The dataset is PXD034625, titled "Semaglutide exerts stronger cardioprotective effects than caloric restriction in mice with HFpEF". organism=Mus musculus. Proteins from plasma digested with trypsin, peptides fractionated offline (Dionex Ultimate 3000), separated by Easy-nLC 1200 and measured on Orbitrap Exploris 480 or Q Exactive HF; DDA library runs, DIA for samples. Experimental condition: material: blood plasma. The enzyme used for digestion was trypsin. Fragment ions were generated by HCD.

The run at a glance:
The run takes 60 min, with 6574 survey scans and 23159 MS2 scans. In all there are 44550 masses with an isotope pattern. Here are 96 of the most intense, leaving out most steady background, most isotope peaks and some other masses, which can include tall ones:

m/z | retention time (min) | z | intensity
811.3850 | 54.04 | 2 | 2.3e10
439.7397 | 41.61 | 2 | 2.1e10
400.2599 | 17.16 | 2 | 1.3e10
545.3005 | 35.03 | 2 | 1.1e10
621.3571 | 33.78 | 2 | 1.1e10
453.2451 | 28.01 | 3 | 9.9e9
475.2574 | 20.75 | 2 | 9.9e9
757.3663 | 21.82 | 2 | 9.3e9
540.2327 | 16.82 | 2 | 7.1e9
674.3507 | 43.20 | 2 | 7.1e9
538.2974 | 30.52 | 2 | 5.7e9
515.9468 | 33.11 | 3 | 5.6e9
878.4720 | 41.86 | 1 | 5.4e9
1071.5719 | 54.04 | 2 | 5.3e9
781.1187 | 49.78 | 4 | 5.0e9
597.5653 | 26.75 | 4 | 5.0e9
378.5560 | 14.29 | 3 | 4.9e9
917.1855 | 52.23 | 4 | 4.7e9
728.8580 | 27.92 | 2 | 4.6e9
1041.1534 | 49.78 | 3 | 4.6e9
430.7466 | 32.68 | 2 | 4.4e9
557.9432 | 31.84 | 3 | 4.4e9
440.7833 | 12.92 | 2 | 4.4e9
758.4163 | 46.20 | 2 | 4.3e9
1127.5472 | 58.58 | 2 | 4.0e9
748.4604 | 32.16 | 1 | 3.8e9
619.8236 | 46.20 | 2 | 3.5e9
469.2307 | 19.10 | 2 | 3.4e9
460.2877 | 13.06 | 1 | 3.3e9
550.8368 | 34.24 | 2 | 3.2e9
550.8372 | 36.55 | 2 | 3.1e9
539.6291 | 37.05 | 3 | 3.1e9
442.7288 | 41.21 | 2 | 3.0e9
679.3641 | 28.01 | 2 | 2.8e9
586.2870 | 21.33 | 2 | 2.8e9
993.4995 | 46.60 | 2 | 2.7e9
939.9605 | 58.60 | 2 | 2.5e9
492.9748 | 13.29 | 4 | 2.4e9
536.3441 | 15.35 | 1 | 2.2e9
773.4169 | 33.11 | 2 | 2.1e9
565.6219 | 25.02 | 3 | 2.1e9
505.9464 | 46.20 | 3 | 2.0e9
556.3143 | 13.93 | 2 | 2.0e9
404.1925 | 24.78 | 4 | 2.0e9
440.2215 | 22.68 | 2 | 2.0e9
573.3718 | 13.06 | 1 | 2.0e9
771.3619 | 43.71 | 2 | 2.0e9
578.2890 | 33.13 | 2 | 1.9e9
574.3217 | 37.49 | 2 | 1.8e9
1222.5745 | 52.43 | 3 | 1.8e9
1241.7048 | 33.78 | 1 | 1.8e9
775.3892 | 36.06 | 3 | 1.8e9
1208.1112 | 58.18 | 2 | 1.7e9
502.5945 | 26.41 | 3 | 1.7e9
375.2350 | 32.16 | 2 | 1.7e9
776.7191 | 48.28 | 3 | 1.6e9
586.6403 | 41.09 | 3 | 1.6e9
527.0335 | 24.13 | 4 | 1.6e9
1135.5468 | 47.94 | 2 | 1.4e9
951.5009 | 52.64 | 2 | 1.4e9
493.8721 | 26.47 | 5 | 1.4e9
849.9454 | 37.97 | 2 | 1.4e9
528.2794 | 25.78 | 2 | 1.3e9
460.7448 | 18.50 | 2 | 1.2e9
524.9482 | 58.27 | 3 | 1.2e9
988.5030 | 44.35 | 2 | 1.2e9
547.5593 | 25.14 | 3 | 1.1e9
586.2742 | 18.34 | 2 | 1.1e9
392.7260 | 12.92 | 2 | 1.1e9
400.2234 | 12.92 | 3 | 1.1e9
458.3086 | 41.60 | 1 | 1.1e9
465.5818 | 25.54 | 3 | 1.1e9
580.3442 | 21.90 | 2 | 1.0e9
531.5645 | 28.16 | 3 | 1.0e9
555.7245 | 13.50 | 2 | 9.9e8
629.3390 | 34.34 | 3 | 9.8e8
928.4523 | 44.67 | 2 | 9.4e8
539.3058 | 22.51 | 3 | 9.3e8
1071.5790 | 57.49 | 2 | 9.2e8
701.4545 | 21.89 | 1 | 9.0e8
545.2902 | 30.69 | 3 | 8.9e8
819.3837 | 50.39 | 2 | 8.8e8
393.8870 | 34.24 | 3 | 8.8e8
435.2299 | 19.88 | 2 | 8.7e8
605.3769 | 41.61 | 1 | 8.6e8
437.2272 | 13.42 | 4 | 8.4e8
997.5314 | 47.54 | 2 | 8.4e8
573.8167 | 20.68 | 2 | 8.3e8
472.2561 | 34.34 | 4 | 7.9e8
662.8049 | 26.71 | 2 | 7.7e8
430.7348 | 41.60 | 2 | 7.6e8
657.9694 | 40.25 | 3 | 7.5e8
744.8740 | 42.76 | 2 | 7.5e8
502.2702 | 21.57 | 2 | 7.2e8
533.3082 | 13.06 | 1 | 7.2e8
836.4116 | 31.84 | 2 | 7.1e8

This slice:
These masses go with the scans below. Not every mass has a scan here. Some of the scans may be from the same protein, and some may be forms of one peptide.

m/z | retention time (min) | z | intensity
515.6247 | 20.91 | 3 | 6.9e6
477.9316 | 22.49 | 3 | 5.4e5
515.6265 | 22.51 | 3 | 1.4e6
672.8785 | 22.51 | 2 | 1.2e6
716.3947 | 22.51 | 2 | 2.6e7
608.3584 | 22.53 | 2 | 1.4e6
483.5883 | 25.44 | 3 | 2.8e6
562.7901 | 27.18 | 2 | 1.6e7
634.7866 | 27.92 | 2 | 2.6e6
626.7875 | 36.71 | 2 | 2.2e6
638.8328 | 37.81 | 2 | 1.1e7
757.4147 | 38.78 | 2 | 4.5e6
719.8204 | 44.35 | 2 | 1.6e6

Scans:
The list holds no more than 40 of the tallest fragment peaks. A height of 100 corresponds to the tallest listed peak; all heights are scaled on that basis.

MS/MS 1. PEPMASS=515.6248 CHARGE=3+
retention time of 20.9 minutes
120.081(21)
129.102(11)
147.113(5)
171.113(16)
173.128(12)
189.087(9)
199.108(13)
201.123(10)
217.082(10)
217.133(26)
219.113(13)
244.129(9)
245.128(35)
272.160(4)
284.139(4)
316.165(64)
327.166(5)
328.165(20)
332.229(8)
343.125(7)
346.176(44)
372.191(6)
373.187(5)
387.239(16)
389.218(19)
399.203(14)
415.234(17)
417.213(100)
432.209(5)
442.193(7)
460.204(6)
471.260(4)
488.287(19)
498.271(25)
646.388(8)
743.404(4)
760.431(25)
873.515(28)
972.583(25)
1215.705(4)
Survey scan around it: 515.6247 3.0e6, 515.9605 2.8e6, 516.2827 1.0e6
Matches:
* ISESGVVINTNVGKK [firm, 99%]
From: Carboxylesterase 1C (Ces1c, P23953)
Labelled peaks: 129.102 y1-H2O | 147.113 y1 | 173.128 a2 | 201.123 b2 | 332.229 y3 | 646.388 y6 | 743.404 y7-NH3 | 760.431 y7 | 873.515 y8 | 972.583 y9 | 1215.705 y12

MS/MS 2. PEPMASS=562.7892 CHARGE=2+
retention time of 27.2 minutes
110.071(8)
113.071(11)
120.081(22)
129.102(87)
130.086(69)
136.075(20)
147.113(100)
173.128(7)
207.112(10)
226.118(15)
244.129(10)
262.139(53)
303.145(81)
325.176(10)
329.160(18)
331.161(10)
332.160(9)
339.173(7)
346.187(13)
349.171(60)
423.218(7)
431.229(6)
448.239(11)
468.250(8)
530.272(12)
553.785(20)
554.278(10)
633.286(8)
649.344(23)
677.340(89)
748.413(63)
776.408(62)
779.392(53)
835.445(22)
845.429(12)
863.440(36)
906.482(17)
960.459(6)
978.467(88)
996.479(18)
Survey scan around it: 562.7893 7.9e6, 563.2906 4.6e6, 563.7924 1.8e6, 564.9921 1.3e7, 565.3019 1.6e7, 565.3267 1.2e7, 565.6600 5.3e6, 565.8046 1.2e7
Matches:
* (+26)-YRPSFVSDK [good, 90%]
From: Carboxylesterase 1C (Ces1c, P23953)
Labelled peaks: 120.081 imm. F | 129.102 y1-H2O | 130.086 y1-NH3 | 136.075 imm. Y | 147.113 y1 | 244.129 y2-H2O | 262.139 y2 | 329.160 b2-NH3 | 331.161 y3-H2O | 332.160 internal-PSF | 339.173 b5 2+ | 346.187 b2 | 349.171 y3 | 423.218 b7-H2O 2+ | 431.229 internal-PSFV | 448.239 y4 | 468.250 y8 2+ | 530.272 b4 | 553.785 prec-H2O 2+ | 554.278 prec-NH3 2+ | 633.286 internal-PSFVSD | 649.344 a5 | 677.340 b5 | 748.413 a6 | 776.408 b6 | 779.392 y7 | 835.445 a7 | 845.429 b7-H2O | 863.440 b7 | 960.459 b8-H2O | 978.467 b8

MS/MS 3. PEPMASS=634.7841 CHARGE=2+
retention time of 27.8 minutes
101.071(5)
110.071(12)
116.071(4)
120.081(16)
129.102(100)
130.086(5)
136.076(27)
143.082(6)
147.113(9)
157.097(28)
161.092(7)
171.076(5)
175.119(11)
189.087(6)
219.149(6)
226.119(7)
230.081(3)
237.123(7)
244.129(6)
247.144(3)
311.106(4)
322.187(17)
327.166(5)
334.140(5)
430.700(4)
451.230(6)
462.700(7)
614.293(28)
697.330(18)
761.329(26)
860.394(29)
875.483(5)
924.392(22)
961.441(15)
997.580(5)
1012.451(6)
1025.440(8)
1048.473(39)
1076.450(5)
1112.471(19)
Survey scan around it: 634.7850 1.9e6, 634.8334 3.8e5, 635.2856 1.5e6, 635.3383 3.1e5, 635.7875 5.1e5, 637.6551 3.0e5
Matches:
* GVSTYM(ox)YEFR [firm, 99%]
From: Carboxylesterase 1C (Ces1c, P23953)
Labelled peaks: 120.081 imm. F | 129.102 a2 | 136.076 imm. Y | 157.097 b2 | 161.092 internal-ST-CO | 171.076 internal-ST-H2O | 175.119 y1 | 189.087 internal-ST | 226.119 b3-H2O | 244.129 b3 | 311.106 internal-YM(ox) | 322.187 y2 | 327.166 b4-H2O | 430.700 y6-CH4SO 2+ | 451.230 y3 | 462.700 y6 2+ | 614.293 y4 | 697.330 y5-CH4SO | 761.329 y5 | 860.394 y6-CH4SO | 924.392 y6 | 961.441 y7-CH4SO | 1025.440 y7 | 1048.473 y8-CH4SO | 1112.471 y8

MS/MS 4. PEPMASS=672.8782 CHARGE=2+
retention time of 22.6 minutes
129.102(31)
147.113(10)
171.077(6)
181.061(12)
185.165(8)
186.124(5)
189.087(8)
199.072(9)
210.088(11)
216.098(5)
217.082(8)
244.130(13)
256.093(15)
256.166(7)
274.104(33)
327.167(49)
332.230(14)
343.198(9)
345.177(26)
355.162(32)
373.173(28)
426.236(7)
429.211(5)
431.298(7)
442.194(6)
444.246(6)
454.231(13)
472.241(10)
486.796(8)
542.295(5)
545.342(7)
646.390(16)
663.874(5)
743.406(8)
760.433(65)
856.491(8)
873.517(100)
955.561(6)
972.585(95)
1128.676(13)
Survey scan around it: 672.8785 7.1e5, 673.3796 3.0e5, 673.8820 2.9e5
Against scan 1, the neutral mass is about 200.11 Da lighter. Recurring here: scan 1's y1, y3, y6, y7, y8 and y9.
Matches:
* ESGVVINTNVGKK [firm, 99%]
From: Carboxylesterase 1C (Ces1c, P23953)
Labelled peaks: 129.102 y1-H2O | 147.113 y1 | 186.124 internal-GK | 189.087 a2 | 199.072 b2-H2O | 216.098 internal-NT | 217.082 b2 | 244.130 internal-SGV | 256.093 b3-H2O | 256.166 internal-GVV | 274.104 b3 | 332.230 y3 | 343.198 internal-SGVV | 345.177 a4 | 355.162 b4-H2O | 373.173 b4 | 429.211 internal-NTNV | 431.298 y4 | 444.246 a5 | 454.231 b5-H2O | 472.241 b5 | 486.796 y9 2+ | 545.342 y5 | 646.390 y6 | 663.874 prec-H2O 2+ | 743.406 y7-NH3 | 760.433 y7 | 856.491 y8-NH3 | 873.517 y8 | 955.561 y9-NH3 | 972.585 y9 | 1128.676 y11

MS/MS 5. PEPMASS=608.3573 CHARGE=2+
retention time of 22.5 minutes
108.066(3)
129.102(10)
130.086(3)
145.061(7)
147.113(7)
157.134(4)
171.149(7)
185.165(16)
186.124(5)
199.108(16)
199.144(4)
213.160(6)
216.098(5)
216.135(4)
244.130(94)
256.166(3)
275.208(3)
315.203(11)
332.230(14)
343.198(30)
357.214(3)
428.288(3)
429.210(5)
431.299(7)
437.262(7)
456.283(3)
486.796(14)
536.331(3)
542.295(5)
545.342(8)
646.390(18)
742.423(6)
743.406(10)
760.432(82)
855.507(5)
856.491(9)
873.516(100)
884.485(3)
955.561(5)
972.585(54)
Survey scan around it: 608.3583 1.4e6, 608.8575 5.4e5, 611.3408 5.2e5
Compared with scan 4, the neutral mass is about 129.04 Da lighter. The two peak together, so the shorter may have broken off the longer in the ion source. Shared peaks include that scan's y3, y4, y5, y6, y7, y8, y9 and y9 2+. Moved by the same mass: scan 4's b3 to 145.061 (b2 here), b4 to 244.130 (b3 here), b5 to 343.198 (b4 here).
Matches:
* SGVVINTNVGKK [firm, 99%]
From: Carboxylesterase 1C (Ces1c, P23953)
Labelled peaks: 129.102 y1-H2O | 130.086 y1-NH3 | 145.061 b2 | 147.113 y1 | 171.149 internal-VV-CO | 185.165 internal-VI-CO | 186.124 internal-GK | 199.144 internal-VV | 213.160 internal-VI | 216.098 internal-NT | 216.135 a3 | 244.130 b3 | 256.166 internal-GVV | 275.208 y2 | 315.203 y3-NH3 | 332.230 y3 | 343.198 b4 | 428.288 a5 | 429.210 internal-NTNV | 431.299 y4 | 437.262 y8 2+ | 456.283 b5 | 486.796 y9 2+ | 536.331 y10 2+ | 545.342 y5 | 646.390 y6 | 742.423 y7-H2O | 743.406 y7-NH3 | 760.432 y7 | 855.507 y8-H2O | 856.491 y8-NH3 | 873.516 y8 | 884.485 b9 | 955.561 y9-NH3 | 972.585 y9

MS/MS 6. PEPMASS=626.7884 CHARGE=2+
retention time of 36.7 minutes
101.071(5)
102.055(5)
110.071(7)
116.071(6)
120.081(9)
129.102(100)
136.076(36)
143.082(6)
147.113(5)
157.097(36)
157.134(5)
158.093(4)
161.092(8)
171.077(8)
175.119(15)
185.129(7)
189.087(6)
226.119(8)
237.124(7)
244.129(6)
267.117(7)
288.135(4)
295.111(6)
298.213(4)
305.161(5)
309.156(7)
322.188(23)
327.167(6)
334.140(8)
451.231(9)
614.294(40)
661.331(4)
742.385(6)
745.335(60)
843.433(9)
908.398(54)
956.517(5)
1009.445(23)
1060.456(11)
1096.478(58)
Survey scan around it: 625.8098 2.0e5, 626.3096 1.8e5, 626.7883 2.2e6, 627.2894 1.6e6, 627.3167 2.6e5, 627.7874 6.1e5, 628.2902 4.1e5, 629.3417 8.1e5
Relative to scan 3, this peptide measures about 15.99 Da lighter. Shared peaks include that scan's b2, b3, y1, y2, y3 and y4. Shifted by that mass: scan 3's y5 to 745.335, y6 to 908.398, y7 to 1009.445, y8 to 1096.478.
Matches:
* GVSTYMYEFR [firm, 99%]
From: Carboxylesterase 1C (Ces1c, P23953)
Labelled peaks: 102.055 imm. E | 120.081 imm. F | 129.102 a2 | 136.076 imm. Y | 157.097 b2 | 158.093 y1-NH3 | 161.092 internal-ST-CO | 171.077 internal-ST-H2O | 175.119 y1 | 189.087 internal-ST | 226.119 b3-H2O | 244.129 b3 | 267.117 internal-YM-CO | 295.111 internal-YM | 305.161 y2-NH3 | 322.188 y2 | 327.167 b4-H2O | 451.231 y3 | 614.294 y4 | 745.335 y5 | 908.398 y6 | 1009.445 y7 | 1096.478 y8

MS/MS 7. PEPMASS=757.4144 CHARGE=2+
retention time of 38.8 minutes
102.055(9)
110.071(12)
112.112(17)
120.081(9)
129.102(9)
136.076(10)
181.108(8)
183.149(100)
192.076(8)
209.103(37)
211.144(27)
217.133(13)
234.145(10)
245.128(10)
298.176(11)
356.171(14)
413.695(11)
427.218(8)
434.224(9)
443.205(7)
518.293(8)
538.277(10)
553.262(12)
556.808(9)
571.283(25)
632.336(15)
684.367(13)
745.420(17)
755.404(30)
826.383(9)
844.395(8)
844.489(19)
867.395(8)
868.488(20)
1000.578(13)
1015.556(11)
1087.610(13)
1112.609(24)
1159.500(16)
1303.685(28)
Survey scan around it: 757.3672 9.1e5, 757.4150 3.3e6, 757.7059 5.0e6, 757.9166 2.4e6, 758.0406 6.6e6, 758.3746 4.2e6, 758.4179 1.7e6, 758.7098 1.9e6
Matches:
* (+26)-AISESGVVINTNVGK [good, 85%]
From: Carboxylesterase 1C (Ces1c, P23953)
Labelled peaks: 102.055 imm. E | 129.102 y1-H2O | 183.149 a2 | 211.144 b2 | 298.176 b3 | 427.218 b4 | 518.293 y5 | 553.262 b6-H2O | 632.336 y6 | 745.420 y7 | 844.489 y8 | 1000.578 y10 | 1087.610 y11 | 1303.685 y13

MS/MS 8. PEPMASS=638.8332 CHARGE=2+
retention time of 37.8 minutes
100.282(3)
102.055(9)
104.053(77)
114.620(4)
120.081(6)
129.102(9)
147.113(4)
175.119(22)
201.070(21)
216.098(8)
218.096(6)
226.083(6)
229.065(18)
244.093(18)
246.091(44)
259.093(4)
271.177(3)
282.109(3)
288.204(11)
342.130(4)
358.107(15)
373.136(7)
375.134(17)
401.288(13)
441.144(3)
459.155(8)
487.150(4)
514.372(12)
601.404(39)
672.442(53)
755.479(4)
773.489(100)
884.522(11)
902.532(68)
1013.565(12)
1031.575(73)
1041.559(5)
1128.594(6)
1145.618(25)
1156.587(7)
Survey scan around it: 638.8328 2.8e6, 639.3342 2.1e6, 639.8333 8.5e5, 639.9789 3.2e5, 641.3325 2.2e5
Matches:
* MNEETASLLLR [firm, 99%]
From: Carboxylesterase 1C (Ces1c, P23953)
Labelled peaks: 102.055 imm. E | 104.053 imm. M | 175.119 y1 | 216.098 internal-NE-CO | 218.096 a2 | 226.083 internal-NE-H2O | 229.065 b2-NH3 | 244.093 internal-NE | 246.091 b2 | 259.093 internal-EE | 271.177 y2-NH3 | 288.204 y2 | 358.107 b3-NH3 | 373.136 internal-NEE | 375.134 b3 | 401.288 y3 | 487.150 b4-NH3 | 514.372 y4 | 601.404 y5 | 672.442 y6 | 755.479 y7-H2O | 773.489 y7 | 884.522 y8-H2O | 902.532 y8 | 1013.565 y9-H2O | 1031.575 y9 | 1128.594 y10-NH3 | 1145.618 y10

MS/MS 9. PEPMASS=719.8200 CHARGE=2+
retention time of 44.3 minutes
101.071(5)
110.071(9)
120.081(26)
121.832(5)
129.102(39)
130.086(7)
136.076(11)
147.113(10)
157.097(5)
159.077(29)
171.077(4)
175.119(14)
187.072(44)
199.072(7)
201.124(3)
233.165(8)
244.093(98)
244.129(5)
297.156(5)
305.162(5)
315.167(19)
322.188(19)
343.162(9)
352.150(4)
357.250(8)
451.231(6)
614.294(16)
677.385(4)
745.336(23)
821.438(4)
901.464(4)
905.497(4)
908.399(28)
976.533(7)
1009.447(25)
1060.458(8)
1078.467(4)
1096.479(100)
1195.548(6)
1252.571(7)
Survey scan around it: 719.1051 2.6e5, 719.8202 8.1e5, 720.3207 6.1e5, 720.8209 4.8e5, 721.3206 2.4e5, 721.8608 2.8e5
Compared with scan 6, this peptide measures about 186.06 Da heavier. Recurring here: scan 6's y1, y2, y3, y4, y5, y6, y7 and y8. Moved by the same mass: scan 6's b2 to 343.162 (b4 here).
Matches:
* DAGVSTYMYEFR [firm, 99%]
From: Carboxylesterase 1C (Ces1c, P23953)
Labelled peaks: 120.081 imm. F | 129.102 internal-GV-CO | 136.076 imm. Y | 157.097 internal-GV | 159.077 a2 | 175.119 y1 | 187.072 b2 | 244.093 b3 | 244.129 internal-GVS | 305.162 y2-NH3 | 315.167 a4 | 322.188 y2 | 343.162 b4 | 352.150 internal-STY | 451.231 y3 | 614.294 y4 | 745.336 y5 | 908.399 y6 | 1009.447 y7 | 1078.467 y8-H2O | 1096.479 y8 | 1195.548 y9 | 1252.571 y10

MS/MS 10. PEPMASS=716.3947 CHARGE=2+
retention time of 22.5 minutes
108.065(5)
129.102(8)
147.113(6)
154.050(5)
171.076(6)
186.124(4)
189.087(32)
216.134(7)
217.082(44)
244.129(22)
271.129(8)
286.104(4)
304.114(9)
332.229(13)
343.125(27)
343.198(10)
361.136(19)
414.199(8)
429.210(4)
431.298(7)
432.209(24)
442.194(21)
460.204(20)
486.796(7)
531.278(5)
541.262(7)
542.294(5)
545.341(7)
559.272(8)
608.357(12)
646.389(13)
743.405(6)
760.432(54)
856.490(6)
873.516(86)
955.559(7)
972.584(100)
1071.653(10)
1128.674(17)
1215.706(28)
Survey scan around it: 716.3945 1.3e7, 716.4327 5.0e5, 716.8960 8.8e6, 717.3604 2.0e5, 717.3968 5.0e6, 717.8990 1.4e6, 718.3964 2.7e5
Relative to scan 4, the neutral mass is about 87.03 Da heavier. The two peak together, so the shorter may have broken off the longer in the ion source. The peaks in common include that scan's y4, y5, y6, y7, y8, y9, y9 2+ and y11. Moved by the same mass: scan 4's b2 to 304.114 (b3 here), b3 to 361.136 (b4 here), b4 to 460.204 (b5 here), b5 to 559.272 (b6 here).
Matches:
* SESGVVINTNVGKK [firm, 99%]
From: Carboxylesterase 1C (Ces1c, P23953)
Labelled peaks: 129.102 y1-H2O | 147.113 y1 | 186.124 internal-GK | 189.087 a2 | 217.082 b2 | 244.129 internal-SGV | 286.104 b3-H2O | 304.114 b3 | 332.229 y3 | 343.125 b4-H2O | 343.198 internal-SGVV | 361.136 b4 | 429.210 internal-NTNV | 431.298 y4 | 432.209 a5 | 442.194 b5-H2O | 460.204 b5 | 486.796 y9 2+ | 531.278 a6 | 541.262 b6-H2O | 545.341 y5 | 559.272 b6 | 608.357 y12 2+ | 646.389 y6 | 743.405 y7-NH3 | 760.432 y7 | 856.490 y8-NH3 | 873.516 y8 | 955.559 y9-NH3 | 972.584 y9 | 1071.653 y10 | 1128.674 y11 | 1215.706 y12

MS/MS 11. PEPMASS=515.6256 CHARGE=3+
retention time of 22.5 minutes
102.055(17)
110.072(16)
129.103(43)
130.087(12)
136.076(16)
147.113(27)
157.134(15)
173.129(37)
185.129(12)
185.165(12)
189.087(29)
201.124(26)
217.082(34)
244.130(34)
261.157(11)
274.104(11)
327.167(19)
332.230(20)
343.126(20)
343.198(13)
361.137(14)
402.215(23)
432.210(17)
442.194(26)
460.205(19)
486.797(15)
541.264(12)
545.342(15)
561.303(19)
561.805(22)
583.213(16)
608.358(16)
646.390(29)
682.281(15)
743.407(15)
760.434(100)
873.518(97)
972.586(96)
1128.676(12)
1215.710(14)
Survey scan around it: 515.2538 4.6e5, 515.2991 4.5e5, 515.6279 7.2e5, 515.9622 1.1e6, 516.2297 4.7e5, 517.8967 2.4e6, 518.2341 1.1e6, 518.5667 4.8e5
The same precursor as scan 1, but 2 min later. The peaks in common include that scan's b2, y1, y3, y6, y7, y8, y9 and y12.
Matches:
* ISESGVVINTNVGKK [firm, 99%]
From: Carboxylesterase 1C (Ces1c, P23953)
Labelled peaks: 102.055 imm. E | 129.103 y1-H2O | 130.087 y1-NH3 | 147.113 y1 | 173.129 a2 | 189.087 internal-SE-CO | 201.124 b2 | 217.082 internal-SE | 244.130 internal-SGV | 274.104 internal-ESG | 332.230 y3 | 343.198 internal-SGVV | 361.137 internal-SESG | 486.797 y9 2+ | 545.342 y5 | 608.358 y12 2+ | 646.390 y6 | 743.407 y7-NH3 | 760.434 y7 | 873.518 y8 | 972.586 y9 | 1128.676 y11 | 1215.710 y12

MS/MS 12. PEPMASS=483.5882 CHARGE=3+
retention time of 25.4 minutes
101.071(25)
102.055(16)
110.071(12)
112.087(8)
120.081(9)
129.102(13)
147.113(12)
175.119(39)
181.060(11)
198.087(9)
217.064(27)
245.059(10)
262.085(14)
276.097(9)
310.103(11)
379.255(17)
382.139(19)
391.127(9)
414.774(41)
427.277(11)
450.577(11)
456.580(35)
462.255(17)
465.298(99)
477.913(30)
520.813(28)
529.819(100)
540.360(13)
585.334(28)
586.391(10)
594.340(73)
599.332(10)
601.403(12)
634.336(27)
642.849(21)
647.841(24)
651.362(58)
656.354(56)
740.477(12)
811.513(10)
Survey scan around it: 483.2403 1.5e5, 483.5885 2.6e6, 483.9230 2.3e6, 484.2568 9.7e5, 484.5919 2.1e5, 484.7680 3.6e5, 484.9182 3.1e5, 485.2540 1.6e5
Matches:
* M(ox)NEETASLLLRR [firm, 99%]
From: Carboxylesterase 1C (Ces1c, P23953)
Labelled peaks: 102.055 imm. E | 112.087 imm. R-NH3 | 175.119 y1 | 198.087 b2-CH4SO | 245.059 b2-NH3 | 262.085 b2 | 379.255 y6 2+ | 391.127 b3 | 414.774 y7 2+ | 427.277 y3-NH3 | 462.255 prec-CH4SO 3+ | 465.298 y8 2+ | 477.913 prec-NH3 3+ | 520.813 y9-H2O 2+ | 529.819 y9 2+ | 540.360 y4-NH3 | 585.334 y10-H2O 2+ | 594.340 y10 2+ | 642.849 y11-NH3 2+ | 651.362 y11 2+ | 740.477 y6-NH3 | 811.513 y7-NH3

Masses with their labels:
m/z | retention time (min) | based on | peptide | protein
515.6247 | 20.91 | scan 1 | ISESGVVINTNVGKK | Ces1c
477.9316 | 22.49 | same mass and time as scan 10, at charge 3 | SESGVVINTNVGKK | Ces1c
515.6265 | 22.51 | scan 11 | ISESGVVINTNVGKK | Ces1c
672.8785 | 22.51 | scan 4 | ESGVVINTNVGKK | Ces1c
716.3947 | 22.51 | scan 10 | SESGVVINTNVGKK | Ces1c
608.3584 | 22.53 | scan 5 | SGVVINTNVGKK | Ces1c
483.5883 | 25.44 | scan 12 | M(ox)NEETASLLLRR | Ces1c
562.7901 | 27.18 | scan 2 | (+26)-YRPSFVSDK | Ces1c
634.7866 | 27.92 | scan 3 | GVSTYM(ox)YEFR | Ces1c
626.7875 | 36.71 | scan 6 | GVSTYMYEFR | Ces1c
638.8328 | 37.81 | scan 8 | MNEETASLLLR | Ces1c
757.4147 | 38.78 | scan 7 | (+26)-AISESGVVINTNVGK | Ces1c
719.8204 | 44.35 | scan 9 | DAGVSTYMYEFR | Ces1c

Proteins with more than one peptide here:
- Scans 1, 2, 3, 4, 5, 6, 7, 8, 9, 10, 11 and 12: 10 peptides of Carboxylesterase 1C (Ces1c, P23953). These scans cover residues 243-258, 360-371 and 426-446 of its 554 residues.